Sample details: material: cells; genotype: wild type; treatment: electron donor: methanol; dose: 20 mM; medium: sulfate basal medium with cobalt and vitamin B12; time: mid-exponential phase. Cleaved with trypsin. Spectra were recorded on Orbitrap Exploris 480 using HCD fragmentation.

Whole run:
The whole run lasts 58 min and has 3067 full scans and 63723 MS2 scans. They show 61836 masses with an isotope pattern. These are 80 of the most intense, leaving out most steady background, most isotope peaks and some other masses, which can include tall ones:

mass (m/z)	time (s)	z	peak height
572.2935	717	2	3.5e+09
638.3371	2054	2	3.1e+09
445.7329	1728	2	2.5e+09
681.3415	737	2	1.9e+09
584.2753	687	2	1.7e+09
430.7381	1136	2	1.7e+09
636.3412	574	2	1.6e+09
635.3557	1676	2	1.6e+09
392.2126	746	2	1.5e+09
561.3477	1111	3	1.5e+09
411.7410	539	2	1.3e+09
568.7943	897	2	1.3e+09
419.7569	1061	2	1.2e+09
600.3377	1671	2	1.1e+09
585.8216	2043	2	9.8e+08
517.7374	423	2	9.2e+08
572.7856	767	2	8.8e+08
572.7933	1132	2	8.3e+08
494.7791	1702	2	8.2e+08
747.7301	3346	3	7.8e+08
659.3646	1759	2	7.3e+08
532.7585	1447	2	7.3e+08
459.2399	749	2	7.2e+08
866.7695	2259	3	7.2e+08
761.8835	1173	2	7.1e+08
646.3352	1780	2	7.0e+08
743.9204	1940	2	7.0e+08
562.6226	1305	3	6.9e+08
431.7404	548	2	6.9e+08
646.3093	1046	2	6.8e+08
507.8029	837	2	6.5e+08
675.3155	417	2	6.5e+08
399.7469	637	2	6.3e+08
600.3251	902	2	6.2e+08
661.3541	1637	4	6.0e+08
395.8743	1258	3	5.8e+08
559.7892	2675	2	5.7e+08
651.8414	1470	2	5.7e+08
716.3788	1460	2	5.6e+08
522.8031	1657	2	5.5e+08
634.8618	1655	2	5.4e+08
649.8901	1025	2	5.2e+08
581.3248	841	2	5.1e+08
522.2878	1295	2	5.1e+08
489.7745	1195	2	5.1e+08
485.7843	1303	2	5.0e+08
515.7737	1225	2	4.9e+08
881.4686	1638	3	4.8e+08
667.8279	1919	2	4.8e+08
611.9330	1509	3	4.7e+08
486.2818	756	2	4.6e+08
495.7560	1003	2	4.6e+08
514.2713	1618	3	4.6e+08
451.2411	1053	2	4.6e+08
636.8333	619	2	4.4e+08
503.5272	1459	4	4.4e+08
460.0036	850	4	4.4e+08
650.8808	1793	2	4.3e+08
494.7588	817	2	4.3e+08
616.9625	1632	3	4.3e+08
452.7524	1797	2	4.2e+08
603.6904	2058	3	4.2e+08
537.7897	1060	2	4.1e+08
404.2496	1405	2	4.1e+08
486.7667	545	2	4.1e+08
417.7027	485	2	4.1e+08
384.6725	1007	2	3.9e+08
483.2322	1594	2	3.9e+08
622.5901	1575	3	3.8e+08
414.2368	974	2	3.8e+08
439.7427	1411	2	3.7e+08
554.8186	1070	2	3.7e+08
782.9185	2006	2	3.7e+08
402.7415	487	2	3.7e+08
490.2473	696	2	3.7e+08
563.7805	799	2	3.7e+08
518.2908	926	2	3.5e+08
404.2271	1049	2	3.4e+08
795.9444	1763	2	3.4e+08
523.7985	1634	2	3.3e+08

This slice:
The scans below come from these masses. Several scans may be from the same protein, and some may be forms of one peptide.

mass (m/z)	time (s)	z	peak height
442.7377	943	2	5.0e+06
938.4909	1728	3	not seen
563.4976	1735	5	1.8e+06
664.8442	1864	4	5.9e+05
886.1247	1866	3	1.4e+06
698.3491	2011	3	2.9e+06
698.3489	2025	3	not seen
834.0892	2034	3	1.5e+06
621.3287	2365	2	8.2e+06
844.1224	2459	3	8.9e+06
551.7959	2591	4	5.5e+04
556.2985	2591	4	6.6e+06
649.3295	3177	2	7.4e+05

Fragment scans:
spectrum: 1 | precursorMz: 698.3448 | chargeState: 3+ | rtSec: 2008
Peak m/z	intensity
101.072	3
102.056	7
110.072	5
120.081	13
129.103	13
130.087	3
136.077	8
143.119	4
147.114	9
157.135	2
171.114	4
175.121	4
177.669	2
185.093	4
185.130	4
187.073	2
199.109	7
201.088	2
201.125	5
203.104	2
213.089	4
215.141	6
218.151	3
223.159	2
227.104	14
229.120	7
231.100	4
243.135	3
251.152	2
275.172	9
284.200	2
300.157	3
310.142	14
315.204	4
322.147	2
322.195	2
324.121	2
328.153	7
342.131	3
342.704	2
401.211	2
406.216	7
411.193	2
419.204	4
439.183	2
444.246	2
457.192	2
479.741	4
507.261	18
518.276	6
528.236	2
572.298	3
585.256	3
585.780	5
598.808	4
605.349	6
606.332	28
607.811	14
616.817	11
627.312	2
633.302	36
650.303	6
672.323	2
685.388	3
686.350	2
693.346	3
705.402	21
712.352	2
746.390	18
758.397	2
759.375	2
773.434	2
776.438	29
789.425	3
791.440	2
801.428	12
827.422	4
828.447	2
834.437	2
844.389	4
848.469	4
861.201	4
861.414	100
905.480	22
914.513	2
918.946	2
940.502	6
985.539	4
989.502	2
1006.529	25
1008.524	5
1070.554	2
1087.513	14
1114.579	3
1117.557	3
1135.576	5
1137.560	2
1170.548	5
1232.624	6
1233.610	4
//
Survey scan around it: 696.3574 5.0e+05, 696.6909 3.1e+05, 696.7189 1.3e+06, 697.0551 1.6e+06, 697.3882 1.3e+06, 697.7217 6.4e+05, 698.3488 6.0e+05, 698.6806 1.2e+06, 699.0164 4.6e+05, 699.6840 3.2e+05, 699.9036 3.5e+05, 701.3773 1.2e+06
Fragment annotation:
ion	m/z
y1 +K	147.114
y2 +A	218.151
y3 +G	275.172
y4 +M	406.216
y5 +T	507.261
y6 +V	606.332
y7 +V	705.402
y8 +A	776.438
y9 +E	905.480
y10 +T	1006.529
y11 +E	1135.576
y12 +P	1232.624
y12^2	616.817
b3 +RFD	419.204
b4 +V	518.276
b5 +D	633.302
b6 +I	746.390
b7 +D	861.414
b8^2 +P	479.741
b9 +E	1087.513
y1-18	129.103
y1-17	130.087
y2-17	201.125
y10-17	989.502
y11-18	1117.557
y12-18^2	607.811
b7-17	844.389
b10-18	1170.548
b10-18^2	585.780
b11-18^2	650.303
int AV-28	143.119
int AV	171.114
int DP-28	185.093
int PE-28	199.109
int EA	201.088
int ET-28	203.104
int DP	213.089
int PE	227.104
int DI	229.120
int ET	231.100
int EAV	300.157
int PET-18	310.142
int DPE-18	324.121
int PET	328.153
int DPE	342.131
int PETEA	528.236
imm E	102.056
imm F	120.081
Peptide candidates:
1) RFDVDIDPETEAVVTMGAK - 90%
Protein: Aminotransferase (C3Y92_13280, A0A4P6HN30, Solidesulfovibrio carbinolicus)

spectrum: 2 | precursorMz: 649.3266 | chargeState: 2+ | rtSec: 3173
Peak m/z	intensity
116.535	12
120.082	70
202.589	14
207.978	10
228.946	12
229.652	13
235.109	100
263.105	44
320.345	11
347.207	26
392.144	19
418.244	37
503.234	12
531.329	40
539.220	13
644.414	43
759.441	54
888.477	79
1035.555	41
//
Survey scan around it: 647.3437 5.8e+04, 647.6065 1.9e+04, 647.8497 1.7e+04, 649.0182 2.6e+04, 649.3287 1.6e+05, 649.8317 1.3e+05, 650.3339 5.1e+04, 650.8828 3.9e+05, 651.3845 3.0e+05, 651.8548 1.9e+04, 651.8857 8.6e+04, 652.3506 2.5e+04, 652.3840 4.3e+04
Fragment annotation:
ion	m/z
y3 +ATR	347.207
y4 +A	418.244
y5 +L	531.329
y6 +L	644.414
y7 +D	759.441
y8 +E	888.477
y9 +F	1035.555
b2 +DF	263.105
b4 +FE	539.220
a2	235.109
imm F	120.082
Peptide candidates:
1) DFFEDLLAATR - 99%
Protein: Aminotransferase (C3Y92_13280, A0A4P6HN30, Solidesulfovibrio carbinolicus)

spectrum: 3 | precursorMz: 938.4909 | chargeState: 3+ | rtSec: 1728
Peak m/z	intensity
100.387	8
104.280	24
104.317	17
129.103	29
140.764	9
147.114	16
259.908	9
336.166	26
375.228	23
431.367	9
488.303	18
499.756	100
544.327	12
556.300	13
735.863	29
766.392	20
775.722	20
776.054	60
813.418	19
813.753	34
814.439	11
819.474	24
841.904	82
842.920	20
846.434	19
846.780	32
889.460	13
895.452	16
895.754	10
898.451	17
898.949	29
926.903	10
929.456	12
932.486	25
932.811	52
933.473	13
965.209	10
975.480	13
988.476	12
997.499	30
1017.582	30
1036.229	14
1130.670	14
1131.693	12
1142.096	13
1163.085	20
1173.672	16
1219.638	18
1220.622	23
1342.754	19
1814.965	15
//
Fragment annotation:
ion	m/z
y1 +K	147.114
y3 +VE	375.228
y4 +I	488.303
y7 +PPH	819.474
y9 +PT	1017.582
y10 +L	1130.670
y12 +PD	1342.754
y17	1814.965
b4	556.300
b5^2 +D	336.166
b8^2 +VID	499.756
b13^2	735.863
b15^2 +PD	841.904
b16^2 +L	898.451
b18^2 +PT	997.499
b21^2 +PPH	1163.085
b22^2 +I	1219.638
y1-18	129.103
y16-17^2	842.920
b16-18^2	889.460
prec-17^3	932.486
int PPHIV	544.327
b16^2 13C	898.949
Peptide candidates:
1) RRNEDVIDLGMGNPDLPTPPHIVEK isolated at M+1 - 90%
Protein: Aminotransferase (C3Y92_13280, A0A4P6HN30, Solidesulfovibrio carbinolicus)

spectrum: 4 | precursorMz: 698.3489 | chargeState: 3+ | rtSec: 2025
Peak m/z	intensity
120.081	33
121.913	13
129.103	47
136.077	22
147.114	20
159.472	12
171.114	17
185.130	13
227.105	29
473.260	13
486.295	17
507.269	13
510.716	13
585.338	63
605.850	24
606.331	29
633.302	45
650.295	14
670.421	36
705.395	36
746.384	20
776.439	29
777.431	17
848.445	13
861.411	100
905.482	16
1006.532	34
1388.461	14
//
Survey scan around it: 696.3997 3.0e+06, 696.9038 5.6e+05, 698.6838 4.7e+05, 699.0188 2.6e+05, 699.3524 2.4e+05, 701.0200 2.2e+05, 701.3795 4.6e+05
Same precursor as scan 1 and at about the same time. Recurring here: scan 1's b7, y1, y5, y6, y7, y8, y9 and y10.
Fragment annotation:
ion	m/z
y1 +K	147.114
y5	507.269
y6 +V	606.331
y7 +V	705.395
y8 +A	776.439
y9 +E	905.482
y10 +T	1006.532
b5	633.302
b6 +I	746.384
b7 +D	861.411
y1-18	129.103
b11-18^2	650.295
int AV	171.114
int PE	227.105
imm F	120.081
Peptide candidates:
1) RFDVDIDPETEAVVTMGAK - 99%
Protein: Aminotransferase (C3Y92_13280, A0A4P6HN30, Solidesulfovibrio carbinolicus)

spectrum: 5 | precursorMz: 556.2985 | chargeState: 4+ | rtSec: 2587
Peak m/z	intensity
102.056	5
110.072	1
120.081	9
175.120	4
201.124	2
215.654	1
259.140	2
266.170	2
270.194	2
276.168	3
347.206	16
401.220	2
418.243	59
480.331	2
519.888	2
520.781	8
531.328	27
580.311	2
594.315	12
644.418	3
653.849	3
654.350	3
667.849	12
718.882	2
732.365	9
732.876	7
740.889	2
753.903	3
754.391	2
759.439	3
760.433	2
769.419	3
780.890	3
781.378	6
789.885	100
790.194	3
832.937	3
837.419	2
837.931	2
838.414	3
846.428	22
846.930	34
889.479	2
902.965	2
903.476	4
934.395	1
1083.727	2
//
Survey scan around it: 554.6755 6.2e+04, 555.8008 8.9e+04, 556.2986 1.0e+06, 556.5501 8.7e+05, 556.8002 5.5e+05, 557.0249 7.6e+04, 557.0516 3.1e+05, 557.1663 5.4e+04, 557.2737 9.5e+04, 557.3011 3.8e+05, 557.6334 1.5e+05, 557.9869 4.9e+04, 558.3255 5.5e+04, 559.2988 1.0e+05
Relative to scan 2, the neutral mass is about 924.53 Da heavier. Shared peaks include that scan's y3, y4, y5, y6 and y7.
Fragment annotation:
ion	m/z
y1 +R	175.120
y2 +T	276.168
y3 +A	347.206
y4 +A	418.243
y5 +L	531.328
y5^2	266.170
y6 +L	644.418
y7 +D	759.439
b2 +RI	270.194
b4 +PI	480.331
b7 +SSD	769.419
b9^2 +RD	520.781
b10^2 +F	594.315
b11^2 +F	667.849
b12^2 +E	732.365
b13^2 +D	789.885
b14^2 +L	846.428
b15^2 +L	902.965
y2-17	259.140
y4-17	401.220
b13-17^2	781.378
b14-18^2	837.419
int IS	201.124
imm E	102.056
imm F	120.081
b14^2 13C	846.930
Peptide candidates:
1) RIPISSDRDFFEDLLAATR - 99%
Protein: Aminotransferase (C3Y92_13280, A0A4P6HN30, Solidesulfovibrio carbinolicus)

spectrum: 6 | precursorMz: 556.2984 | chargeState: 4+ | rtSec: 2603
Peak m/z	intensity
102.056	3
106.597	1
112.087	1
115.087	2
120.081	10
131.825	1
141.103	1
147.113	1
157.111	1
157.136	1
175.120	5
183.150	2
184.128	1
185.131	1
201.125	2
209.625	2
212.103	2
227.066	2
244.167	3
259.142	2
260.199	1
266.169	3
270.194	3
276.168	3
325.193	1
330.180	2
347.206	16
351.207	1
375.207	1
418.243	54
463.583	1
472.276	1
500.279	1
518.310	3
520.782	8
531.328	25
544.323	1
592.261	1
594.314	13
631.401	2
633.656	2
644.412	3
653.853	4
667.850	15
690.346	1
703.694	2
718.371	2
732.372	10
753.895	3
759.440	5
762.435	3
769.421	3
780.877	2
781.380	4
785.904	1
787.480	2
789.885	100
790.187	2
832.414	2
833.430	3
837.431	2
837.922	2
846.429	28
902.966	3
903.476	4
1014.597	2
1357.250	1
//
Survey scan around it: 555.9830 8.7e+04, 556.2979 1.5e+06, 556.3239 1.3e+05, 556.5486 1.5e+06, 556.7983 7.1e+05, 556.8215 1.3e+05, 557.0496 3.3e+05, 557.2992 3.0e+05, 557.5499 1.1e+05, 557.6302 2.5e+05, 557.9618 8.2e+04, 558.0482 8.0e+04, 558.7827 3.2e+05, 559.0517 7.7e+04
Same precursor as scan 5 and at about the same time. Recurring here: scan 5's y1, y2, y3, y4, y5, y5^2, y6 and y7.
Fragment annotation:
ion	m/z
y1 +R	175.120
y2 +T	276.168
y3 +A	347.206
y4 +A	418.243
y4^2	209.625
y5 +L	531.328
y5^2	266.169
y6 +L	644.412
y7 +D	759.440
b2 +RI	270.194
b3^2 +P	184.128
b7	769.421
b9^2 +RD	520.782
b10^2 +F	594.314
b11^2 +F	667.850
b12^2 +E	732.372
b13^2 +D	789.885
b14^2 +L	846.429
b15^2 +L	902.966
y1-18	157.111
y2-17	259.142
y3-17	330.180
y12-18^2	718.371
b13-18^2	780.877
b14-17^2	837.922
int LA-28	157.136
int LA	185.131
int IS	201.125
imm E	102.056
imm R-17	112.087
imm F	120.081
Peptide candidates:
1) RIPISSDRDFFEDLLAATR - 99%
Protein: Aminotransferase (C3Y92_13280, A0A4P6HN30, Solidesulfovibrio carbinolicus)

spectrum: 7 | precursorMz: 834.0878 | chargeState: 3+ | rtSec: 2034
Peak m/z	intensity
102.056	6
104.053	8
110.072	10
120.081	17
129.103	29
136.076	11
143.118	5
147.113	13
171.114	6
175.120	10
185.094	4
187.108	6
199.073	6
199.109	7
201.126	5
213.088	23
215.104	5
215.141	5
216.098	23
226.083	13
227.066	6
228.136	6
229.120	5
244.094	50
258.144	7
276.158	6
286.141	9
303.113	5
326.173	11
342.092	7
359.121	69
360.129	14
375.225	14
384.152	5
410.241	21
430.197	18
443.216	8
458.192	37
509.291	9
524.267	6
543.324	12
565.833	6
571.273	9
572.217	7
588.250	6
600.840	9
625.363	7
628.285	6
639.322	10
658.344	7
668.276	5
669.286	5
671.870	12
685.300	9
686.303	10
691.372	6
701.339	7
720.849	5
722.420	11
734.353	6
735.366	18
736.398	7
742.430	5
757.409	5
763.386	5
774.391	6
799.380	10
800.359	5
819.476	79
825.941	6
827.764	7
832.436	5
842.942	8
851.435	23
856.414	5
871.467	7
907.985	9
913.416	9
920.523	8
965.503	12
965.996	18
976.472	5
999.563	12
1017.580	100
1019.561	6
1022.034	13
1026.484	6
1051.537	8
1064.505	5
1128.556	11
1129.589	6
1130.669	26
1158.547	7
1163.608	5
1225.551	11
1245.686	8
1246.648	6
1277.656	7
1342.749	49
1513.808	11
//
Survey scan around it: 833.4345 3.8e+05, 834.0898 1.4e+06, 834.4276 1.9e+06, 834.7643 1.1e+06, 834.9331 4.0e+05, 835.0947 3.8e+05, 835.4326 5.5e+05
Fragment annotation:
ion	m/z
y1 +K	147.113
y2 +E	276.158
y3 +V	375.225
y5 +HI	625.363
y6 +P	722.420
y7 +P	819.476
y7^2	410.241
y8 +T	920.523
y9 +P	1017.580
y9^2	509.291
y10 +L	1130.669
y10^2	565.833
y11 +D	1245.686
y12 +P	1342.749
y12^2	671.870
y14 +GN	1513.808
y14^2	757.409
y16^2 +GM	851.435
y17^2 +L	907.985
y18^2 +D	965.503
y19^2 +I	1022.034
b2 +NE	244.094
b3 +D	359.121
b4 +V	458.192
b5 +I	571.273
b6 +D	686.303
b7 +L	799.380
b8 +G	856.414
y1-18	129.103
y2-18	258.144
y9-18	999.563
b2-18	226.083
b2-17	227.066
b3-17	342.092
a2	216.098
a4	430.197
int LG-28	143.118
int LG	171.114
int PD-28	185.094
int DV-28	187.108
int PT	199.109
int ID-28	201.126
int PD	213.088
int DV	215.104
int ID	229.120
int DLG	286.141
int MGN	303.113
int PDL	326.173
int GNPD	384.152
int DVID	443.216
imm E	102.056
imm M	104.053
imm H	110.072
y18^2 13C	965.996
Peptide candidates:
1) NEDVIDLGMGNPDLPTPPHIVEK - 99%
Protein: Aminotransferase (C3Y92_13280, A0A4P6HN30, Solidesulfovibrio carbinolicus)

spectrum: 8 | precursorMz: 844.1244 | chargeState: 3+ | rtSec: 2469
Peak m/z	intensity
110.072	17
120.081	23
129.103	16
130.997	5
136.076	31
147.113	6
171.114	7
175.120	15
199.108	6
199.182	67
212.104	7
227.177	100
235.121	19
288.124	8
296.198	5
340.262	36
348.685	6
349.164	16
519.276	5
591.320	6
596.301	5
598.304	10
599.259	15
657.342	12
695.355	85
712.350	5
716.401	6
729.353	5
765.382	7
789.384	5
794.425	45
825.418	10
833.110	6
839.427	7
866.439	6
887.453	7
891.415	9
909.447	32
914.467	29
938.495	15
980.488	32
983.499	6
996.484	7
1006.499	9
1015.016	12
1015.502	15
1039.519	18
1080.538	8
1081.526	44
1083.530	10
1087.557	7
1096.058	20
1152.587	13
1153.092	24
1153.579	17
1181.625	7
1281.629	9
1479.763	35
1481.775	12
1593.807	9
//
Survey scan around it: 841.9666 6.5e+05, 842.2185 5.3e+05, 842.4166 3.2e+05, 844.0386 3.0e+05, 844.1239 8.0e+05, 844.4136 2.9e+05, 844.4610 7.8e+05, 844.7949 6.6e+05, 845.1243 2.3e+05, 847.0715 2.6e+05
Fragment annotation:
ion	m/z
y1 +R	175.120
y4 +FFE	598.304
y5 +P	695.355
y6 +V	794.425
y7 +D	909.447
y8 +A	980.488
y9 +T	1081.526
y13	1479.763
y14 +N	1593.807
y16^2 +PH	914.467
y18^2 +SY	1039.519
y19^2 +I	1096.058
y20^2 +I	1152.587
b2 +LL	227.177
b3 +I	340.262
y19-17^2	1087.557
b13-18^2	716.401
a2	199.182
int PT-28	171.114
int PT	199.108
int NP	212.104
int PH	235.121
int PHN	349.164
imm H	110.072
imm F	120.081
imm Y	136.076
y20^2 13C	1153.092
Peptide candidates:
1) LLIISYPHNPTTVTADVPFFER - 99%
Protein: Aminotransferase (C3Y92_13280, A0A4P6HN30, Solidesulfovibrio carbinolicus)

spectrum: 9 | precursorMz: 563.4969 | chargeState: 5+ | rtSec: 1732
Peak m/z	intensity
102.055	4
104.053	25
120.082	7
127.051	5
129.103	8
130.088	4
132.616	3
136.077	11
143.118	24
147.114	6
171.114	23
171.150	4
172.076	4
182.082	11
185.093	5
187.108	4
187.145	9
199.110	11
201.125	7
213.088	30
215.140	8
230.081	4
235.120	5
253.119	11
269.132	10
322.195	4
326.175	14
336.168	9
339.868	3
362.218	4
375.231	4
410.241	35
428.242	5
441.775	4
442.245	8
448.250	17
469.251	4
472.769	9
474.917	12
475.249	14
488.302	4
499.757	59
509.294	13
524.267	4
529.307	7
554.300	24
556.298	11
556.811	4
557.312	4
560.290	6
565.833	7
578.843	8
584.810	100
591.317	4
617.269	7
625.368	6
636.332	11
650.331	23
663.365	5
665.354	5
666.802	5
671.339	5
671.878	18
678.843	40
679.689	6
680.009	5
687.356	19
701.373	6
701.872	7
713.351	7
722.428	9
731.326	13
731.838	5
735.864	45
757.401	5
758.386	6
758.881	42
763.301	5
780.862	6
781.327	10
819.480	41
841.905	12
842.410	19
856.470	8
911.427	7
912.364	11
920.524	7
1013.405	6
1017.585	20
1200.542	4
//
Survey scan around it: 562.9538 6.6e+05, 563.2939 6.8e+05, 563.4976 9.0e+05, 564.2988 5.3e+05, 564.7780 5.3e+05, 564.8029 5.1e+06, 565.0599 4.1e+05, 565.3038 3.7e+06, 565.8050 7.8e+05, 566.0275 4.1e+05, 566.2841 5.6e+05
Fragment annotation:
ion	m/z
y1 +K	147.114
y3 +VE	375.231
y4 +I	488.302
y5 +H	625.368
y6 +P	722.428
y7 +P	819.480
y7^2	410.241
y8 +T	920.524
y9 +P	1017.585
y9^2	509.294
y9^3	339.868
y10^2 +L	565.833
y12^2 +PD	671.878
y12^3	448.250
y14^2 +GN	757.401
b4	556.298
b5 +D	671.339
b5^2	336.168
b7^2 +VI	442.245
b8^2 +D	499.757
b10^2 +LG	584.810
b11^2 +M	650.331
b12^2 +G	678.843
b13^2 +N	735.864
b15^2 +PD	841.905
y1-18	129.103
y1-17	130.088
y10-17^2	557.312
y12-17^2	663.365
int LG-28	143.118
int LG	171.114
int PD-28	185.093
int PT	199.110
int PD	213.088
int PH	235.120
int PDL	326.175
imm E	102.055
imm M	104.053
b15^2 13C	842.410
Peptide candidates:
1) RRNEDVIDLGMGNPDLPTPPHIVEK isolated at M+1 - 99%
Protein: Aminotransferase (C3Y92_13280, A0A4P6HN30, Solidesulfovibrio carbinolicus)

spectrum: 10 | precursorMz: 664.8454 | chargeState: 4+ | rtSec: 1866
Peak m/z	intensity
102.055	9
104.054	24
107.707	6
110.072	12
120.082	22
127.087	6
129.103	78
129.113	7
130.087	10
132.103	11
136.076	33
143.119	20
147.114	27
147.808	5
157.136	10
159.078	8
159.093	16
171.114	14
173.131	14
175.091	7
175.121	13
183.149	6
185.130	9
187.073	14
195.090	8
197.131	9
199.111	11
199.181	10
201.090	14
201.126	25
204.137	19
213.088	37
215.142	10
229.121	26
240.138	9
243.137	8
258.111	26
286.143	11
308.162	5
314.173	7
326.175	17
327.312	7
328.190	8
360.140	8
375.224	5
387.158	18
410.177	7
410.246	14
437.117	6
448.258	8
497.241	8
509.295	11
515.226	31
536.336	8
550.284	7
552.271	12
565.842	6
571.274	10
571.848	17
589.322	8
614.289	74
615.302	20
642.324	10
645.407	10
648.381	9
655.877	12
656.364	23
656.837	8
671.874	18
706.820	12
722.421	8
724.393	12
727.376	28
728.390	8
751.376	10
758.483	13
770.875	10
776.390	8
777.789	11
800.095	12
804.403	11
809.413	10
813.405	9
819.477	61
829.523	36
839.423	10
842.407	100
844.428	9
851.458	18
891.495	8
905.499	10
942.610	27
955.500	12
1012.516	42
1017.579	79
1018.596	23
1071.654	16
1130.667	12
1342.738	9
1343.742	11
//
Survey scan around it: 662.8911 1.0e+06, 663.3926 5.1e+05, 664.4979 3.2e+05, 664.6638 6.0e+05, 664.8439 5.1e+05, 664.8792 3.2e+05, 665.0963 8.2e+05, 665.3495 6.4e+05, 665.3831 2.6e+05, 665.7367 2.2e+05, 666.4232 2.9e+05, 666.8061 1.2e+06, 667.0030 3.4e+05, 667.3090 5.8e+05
Relative to scan 7, this peptide measures about 156.11 Da heavier. Shared peaks include scan 7's y7, y7^2, y9, y9^2, y10, y10^2, y12 and y12^2. Shifted by that mass: scan 7's b3 to 515.226 (b4 here), b4 to 614.289 (b5 here), b5 to 727.376 (b6 here), b6 to 842.407 (b7 here), b7 to 955.500 (b8 here).
Fragment annotation:
ion	m/z
y1 +K	147.114
y3 +VE	375.224
y6 +PHI	722.421
y7 +P	819.477
y7^2	410.246
y9 +PT	1017.579
y9^2	509.295
y10 +L	1130.667
y10^2	565.842
y12 +PD	1342.738
y12^2	671.874
y12^3	448.258
y16^2	851.458
b4	515.226
b4^2	258.111
b5 +V	614.289
b6 +I	727.376
b7 +D	842.407
b8 +L	955.500
b9 +G	1012.516
y1-18	129.103
y1-17	130.087
a1	129.113
int DLG	286.143
int PDL	326.175
int DVI	328.190
imm E	102.055
imm M	104.054
imm H	110.072
y12 13C	1343.742
Peptide candidates:
1) RNEDVIDLGMGNPDLPTPPHIVEK - 99%
Protein: Aminotransferase (C3Y92_13280, A0A4P6HN30, Solidesulfovibrio carbinolicus)

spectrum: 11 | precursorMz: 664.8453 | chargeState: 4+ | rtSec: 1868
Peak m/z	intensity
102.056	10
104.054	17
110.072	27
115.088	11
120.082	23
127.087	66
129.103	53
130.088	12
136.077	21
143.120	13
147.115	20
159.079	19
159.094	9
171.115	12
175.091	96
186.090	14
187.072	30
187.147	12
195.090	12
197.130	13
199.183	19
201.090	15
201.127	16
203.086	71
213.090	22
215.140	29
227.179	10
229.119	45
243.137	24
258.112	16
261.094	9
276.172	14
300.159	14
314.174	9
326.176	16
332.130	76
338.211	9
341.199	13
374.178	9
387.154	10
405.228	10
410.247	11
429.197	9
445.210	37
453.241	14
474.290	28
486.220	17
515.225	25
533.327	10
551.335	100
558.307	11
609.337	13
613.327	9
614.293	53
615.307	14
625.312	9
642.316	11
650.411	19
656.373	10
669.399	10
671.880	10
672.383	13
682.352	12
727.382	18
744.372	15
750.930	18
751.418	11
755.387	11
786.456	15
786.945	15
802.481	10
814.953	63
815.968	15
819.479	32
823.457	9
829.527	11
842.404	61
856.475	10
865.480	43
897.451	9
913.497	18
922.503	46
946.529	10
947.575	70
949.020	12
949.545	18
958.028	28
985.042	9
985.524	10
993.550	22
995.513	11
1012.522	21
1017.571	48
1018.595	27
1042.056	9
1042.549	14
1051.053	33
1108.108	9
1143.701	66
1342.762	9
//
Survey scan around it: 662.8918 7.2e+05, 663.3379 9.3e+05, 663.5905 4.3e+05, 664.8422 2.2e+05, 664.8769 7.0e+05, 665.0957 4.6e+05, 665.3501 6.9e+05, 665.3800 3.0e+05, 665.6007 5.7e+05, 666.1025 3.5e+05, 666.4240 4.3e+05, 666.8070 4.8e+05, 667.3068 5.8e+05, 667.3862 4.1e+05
Same precursor as scan 10 and at about the same time. The peaks in common include that scan's b7, b9, y1, y7, y7^2, y9, y12 and y12^2.
Fragment annotation:
ion	m/z
y1 +K	147.115
y7	819.479
y7^2	410.247
y9 +PT	1017.571
y12 +PDL	1342.762
y12^2	671.880
b2^2 +RN	136.077
b4 +ED	515.225
b4^2	258.112
b5 +V	614.293
b6 +I	727.382
b7 +D	842.404
b9 +LG	1012.522
y1-18	129.103
y1-17	130.088
imm E	102.056
imm M	104.054
imm H	110.072
y12^2 13C	672.383
Peptide candidates:
1) RNEDVIDLGMGNPDLPTPPHIVEK - 90%
Protein: Aminotransferase (C3Y92_13280, A0A4P6HN30, Solidesulfovibrio carbinolicus)
Another precursor seems to contribute: AMELLDAANTGAYGHPVPTVVPLGHK (4+, m/z 665.35): b2 203.086, b3 332.130, y3 341.199, y5 551.335, y9 947.575, y11 1143.701

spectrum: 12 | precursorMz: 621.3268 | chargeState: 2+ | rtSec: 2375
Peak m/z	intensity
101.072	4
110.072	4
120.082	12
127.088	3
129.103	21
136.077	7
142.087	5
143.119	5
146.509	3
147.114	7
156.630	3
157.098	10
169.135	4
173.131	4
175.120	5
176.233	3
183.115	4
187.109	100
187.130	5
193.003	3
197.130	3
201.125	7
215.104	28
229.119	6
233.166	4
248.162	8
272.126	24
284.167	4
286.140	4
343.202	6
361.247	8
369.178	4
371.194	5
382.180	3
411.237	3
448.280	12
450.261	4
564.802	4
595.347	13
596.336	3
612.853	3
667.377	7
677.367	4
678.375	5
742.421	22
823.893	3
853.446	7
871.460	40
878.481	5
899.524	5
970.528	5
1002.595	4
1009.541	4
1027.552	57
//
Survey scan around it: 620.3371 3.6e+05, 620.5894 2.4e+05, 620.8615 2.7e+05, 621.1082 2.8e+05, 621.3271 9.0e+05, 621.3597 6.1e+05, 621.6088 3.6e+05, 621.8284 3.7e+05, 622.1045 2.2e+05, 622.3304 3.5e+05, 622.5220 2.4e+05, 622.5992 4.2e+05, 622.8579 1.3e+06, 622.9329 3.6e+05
Fragment annotation:
ion	m/z
y1 +K	147.114
y2 +T	248.162
y3 +L	361.247
y4 +S	448.280
y5 +F	595.347
y6 +F	742.421
y7 +E	871.460
y8 +V	970.528
y9 +G	1027.552
b2 +DV	215.104
b3 +G	272.126
b4 +V	371.194
y1-18	129.103
y7-18	853.446
y9-18	1009.541
a2	187.109
a4	343.202
int VG	157.098
int SL-28	173.131
int SL-18	183.115
int SL	201.125
int VE	229.119
int GVE	286.140
int FFS	382.180
imm F	120.082
Peptide candidates:
1) DVGVEFFSLTK - 99%
Protein: Aminotransferase (C3Y92_13280, A0A4P6HN30, Solidesulfovibrio carbinolicus)

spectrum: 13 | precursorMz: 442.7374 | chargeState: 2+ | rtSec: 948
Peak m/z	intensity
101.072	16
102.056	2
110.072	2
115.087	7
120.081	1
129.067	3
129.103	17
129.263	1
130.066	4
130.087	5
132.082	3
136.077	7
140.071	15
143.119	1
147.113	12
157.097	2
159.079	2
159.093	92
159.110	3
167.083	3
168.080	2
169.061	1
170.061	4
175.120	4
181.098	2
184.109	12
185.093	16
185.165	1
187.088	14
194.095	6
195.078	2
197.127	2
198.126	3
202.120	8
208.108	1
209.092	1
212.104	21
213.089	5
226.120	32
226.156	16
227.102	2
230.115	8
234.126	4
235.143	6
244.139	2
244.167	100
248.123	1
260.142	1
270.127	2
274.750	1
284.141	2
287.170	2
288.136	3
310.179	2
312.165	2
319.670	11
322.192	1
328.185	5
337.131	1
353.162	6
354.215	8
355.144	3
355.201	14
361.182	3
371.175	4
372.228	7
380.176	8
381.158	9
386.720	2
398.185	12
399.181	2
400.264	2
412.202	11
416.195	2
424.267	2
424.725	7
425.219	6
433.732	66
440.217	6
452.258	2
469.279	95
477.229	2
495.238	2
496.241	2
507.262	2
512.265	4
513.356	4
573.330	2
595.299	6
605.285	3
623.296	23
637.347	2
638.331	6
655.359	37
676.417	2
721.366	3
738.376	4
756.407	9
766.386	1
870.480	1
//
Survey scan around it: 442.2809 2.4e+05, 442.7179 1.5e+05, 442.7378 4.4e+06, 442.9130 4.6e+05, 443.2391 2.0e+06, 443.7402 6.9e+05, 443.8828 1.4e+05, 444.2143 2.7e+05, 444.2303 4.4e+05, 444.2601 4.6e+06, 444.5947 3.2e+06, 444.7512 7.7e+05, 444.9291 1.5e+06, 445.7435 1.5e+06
Fragment annotation:
ion	m/z
y1 +K	147.113
y2 +P	244.167
y3 +Q	372.228
y4 +P	469.279
y4^2	235.143
y5 +W	655.359
y5^2	328.185
y6 +T	756.407
b2 +QT	230.115
b3 +W	416.195
y1-18	129.103
y1-17	130.087
y2-18	226.156
y3-18	354.215
y3-17	355.201
y5-17	638.331
y5-17^2	319.670
b2-18	212.104
b2-17	213.089
b3-18	398.185
b4-18	495.238
b5-18	623.296
a1	101.072
a2	202.120
prec-18^2	433.732
int PQ-28	198.126
int PQ	226.120
int TW-28	260.142
int TW-18	270.127
int WP	284.141
int TW	288.136
int WPQ	412.202
imm W	159.093
Peptide candidates:
1) QTWPQPK - 99%
Protein: Aminotransferase (C3Y92_13280, A0A4P6HN30, Solidesulfovibrio carbinolicus)

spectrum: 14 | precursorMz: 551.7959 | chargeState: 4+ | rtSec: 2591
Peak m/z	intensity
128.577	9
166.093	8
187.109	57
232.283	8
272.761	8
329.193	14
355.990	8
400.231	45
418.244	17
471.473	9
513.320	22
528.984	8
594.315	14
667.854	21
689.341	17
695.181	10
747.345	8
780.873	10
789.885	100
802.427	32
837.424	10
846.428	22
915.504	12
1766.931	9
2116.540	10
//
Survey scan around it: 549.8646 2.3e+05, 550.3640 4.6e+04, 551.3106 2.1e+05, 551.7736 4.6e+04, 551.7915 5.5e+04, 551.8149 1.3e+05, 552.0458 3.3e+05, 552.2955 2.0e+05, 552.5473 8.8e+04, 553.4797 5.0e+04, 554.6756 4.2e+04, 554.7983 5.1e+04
Fragment annotation:
ion	m/z
y3 +AT(-h2o)R	329.193
y4 +A	400.231
y5 +L	513.320
b10^2	594.315
b11^2 +F	667.854
b13^2 +ED	789.885
b14^2 +L	846.428
b13-18^2	780.873
b14-18^2	837.424
Peptide candidates:
1) RIPISSDRDFFEDLLAAT(-h2o)R - 40%
Protein: Aminotransferase (C3Y92_13280, A0A4P6HN30, Solidesulfovibrio carbinolicus), if the peptide is right

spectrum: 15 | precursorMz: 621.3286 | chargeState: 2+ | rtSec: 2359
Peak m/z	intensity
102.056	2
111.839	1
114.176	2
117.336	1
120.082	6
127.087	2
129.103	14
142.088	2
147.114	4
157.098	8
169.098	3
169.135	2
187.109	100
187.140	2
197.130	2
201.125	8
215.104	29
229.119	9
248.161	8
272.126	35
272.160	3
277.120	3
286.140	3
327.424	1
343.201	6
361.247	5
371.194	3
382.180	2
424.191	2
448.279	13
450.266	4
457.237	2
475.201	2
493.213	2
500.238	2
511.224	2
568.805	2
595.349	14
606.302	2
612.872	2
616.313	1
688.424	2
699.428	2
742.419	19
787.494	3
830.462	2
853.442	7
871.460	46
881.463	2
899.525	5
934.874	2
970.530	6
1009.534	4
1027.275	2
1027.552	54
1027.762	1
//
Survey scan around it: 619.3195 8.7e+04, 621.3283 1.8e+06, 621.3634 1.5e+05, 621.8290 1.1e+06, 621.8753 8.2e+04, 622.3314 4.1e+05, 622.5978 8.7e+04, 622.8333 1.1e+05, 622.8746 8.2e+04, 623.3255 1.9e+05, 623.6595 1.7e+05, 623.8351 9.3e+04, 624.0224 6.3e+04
The same precursor as scan 12 and at about the same time. Shared peaks include that scan's y2, y3, y4, y5, y6, y7, y8 and y9.
Fragment annotation:
ion	m/z
y1 +K	147.114
y2 +T	248.161
y3 +L	361.247
y4 +S	448.279
y5 +F	595.349
y6 +F	742.419
y7 +E	871.460
y8 +V	970.530
y9 +G	1027.552
b2 +DV	215.104
b3 +G	272.126
b4 +V	371.194
b5 +E	500.238
y1-18	129.103
y7-18	853.442
y9-18	1009.534
a2	187.109
a4	343.201
int VG	157.098
int SL	201.125
int VE	229.119
int EF	277.120
int GVE	286.140
int FFS	382.180
int EFF	424.191
int EFFS	511.224
imm E	102.056
imm F	120.082
Peptide candidates:
1) DVGVEFFSLTK - 99%
Protein: Aminotransferase (C3Y92_13280, A0A4P6HN30, Solidesulfovibrio carbinolicus)

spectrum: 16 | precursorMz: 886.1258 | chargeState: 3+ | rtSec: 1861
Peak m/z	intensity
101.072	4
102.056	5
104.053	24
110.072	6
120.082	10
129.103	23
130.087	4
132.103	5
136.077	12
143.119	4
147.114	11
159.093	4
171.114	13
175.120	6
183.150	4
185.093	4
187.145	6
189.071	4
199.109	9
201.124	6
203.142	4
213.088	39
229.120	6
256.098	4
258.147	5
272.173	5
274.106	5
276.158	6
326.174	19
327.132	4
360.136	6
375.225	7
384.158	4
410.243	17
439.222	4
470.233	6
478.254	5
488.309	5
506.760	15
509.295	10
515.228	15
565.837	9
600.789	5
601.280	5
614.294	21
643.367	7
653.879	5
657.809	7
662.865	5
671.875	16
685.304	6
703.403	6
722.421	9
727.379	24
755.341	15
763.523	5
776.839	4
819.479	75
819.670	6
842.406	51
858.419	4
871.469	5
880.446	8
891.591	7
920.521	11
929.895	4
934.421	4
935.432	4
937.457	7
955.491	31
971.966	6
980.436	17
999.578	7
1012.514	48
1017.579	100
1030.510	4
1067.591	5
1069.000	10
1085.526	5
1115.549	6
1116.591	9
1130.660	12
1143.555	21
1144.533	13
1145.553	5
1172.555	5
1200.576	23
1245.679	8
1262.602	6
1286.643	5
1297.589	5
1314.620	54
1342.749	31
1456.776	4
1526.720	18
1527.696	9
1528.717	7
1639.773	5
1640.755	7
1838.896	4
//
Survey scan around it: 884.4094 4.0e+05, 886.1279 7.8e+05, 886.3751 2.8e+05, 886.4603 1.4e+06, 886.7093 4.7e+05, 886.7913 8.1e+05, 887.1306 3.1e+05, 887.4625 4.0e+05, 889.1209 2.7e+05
Same neutral mass as scan 10, in a different charge state and at about the same time. Recurring here: scan 10's y7, y7^2, y9, y9^2, y10, y10^2, y12 and y12^2.
Fragment annotation:
ion	m/z
y1 +K	147.114
y2 +E	276.158
y3 +V	375.225
y4 +I	488.309
y6 +PH	722.421
y7 +P	819.479
y7^2	410.243
y8 +T	920.521
y9 +P	1017.579
y9^2	509.295
y10 +L	1130.660
y10^2	565.837
y11 +D	1245.679
y12 +P	1342.749
y12^2	671.875
y13 +N	1456.776
b2^2 +RN	136.077
b4 +ED	515.228
b5 +V	614.294
b6 +I	727.379
b7 +D	842.406
b8 +L	955.491
b8^2	478.254
b9 +G	1012.514
b9^2	506.760
b10 +M	1143.555
b11 +G	1200.576
b11^2	600.789
b12 +N	1314.620
b12^2	657.809
b14 +PD	1526.720
b15 +L	1639.773
y1-18	129.103
y1-17	130.087
y2-18	258.147
y9-18	999.578
y12-18^2	662.865
b12-17	1297.589
b14-17^2	755.341
prec-17^3	880.446
int LG-28	143.119
int LG	171.114
int PD-28	185.093
int GM	189.071
int PT	199.109
int ID-28	201.124
int PD	213.088
int ID	229.120
int PDL	326.174
int NPD	327.132
int GMGN	360.136
imm E	102.056
imm M	104.053
imm H	110.072
Peptide candidates:
1) RNEDVIDLGMGNPDLPTPPHIVEK - 99%
Protein: Aminotransferase (C3Y92_13280, A0A4P6HN30, Solidesulfovibrio carbinolicus)

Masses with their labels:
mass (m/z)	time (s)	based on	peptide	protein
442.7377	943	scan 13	QTWPQPK	Aminotransferase (A0A4P6HN30)
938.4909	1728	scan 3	RRNEDVIDLGMGNPDLPTPPHIVEK isolated at M+1	Aminotransferase (A0A4P6HN30)
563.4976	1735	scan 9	RRNEDVIDLGMGNPDLPTPPHIVEK isolated at M+1	Aminotransferase (A0A4P6HN30)
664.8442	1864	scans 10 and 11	RNEDVIDLGMGNPDLPTPPHIVEK	Aminotransferase (A0A4P6HN30)
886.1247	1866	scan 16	RNEDVIDLGMGNPDLPTPPHIVEK	Aminotransferase (A0A4P6HN30)
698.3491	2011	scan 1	RFDVDIDPETEAVVTMGAK	Aminotransferase (A0A4P6HN30)
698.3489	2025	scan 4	RFDVDIDPETEAVVTMGAK	Aminotransferase (A0A4P6HN30)
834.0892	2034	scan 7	NEDVIDLGMGNPDLPTPPHIVEK	Aminotransferase (A0A4P6HN30)
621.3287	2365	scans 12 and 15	DVGVEFFSLTK	Aminotransferase (A0A4P6HN30)
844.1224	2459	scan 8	LLIISYPHNPTTVTADVPFFER	Aminotransferase (A0A4P6HN30)
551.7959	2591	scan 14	RIPISSDRDFFEDLLAAT(-h2o)R (only a guess)	Aminotransferase (A0A4P6HN30), if the peptide is right
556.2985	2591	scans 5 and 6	RIPISSDRDFFEDLLAATR	Aminotransferase (A0A4P6HN30)
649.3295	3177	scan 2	DFFEDLLAATR	Aminotransferase (A0A4P6HN30)

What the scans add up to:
- Scans 1, 2, 3, 4, 5, 6, 7, 8, 9, 10, 11, 12, 13, 15 and 16: 9 peptides of Aminotransferase (C3Y92_13280, A0A4P6HN30, Solidesulfovibrio carbinolicus). These scans cover residues 27-51, 84-102, 142-189 and 228-238 of its 390 residues. Scan 14 may belong here too.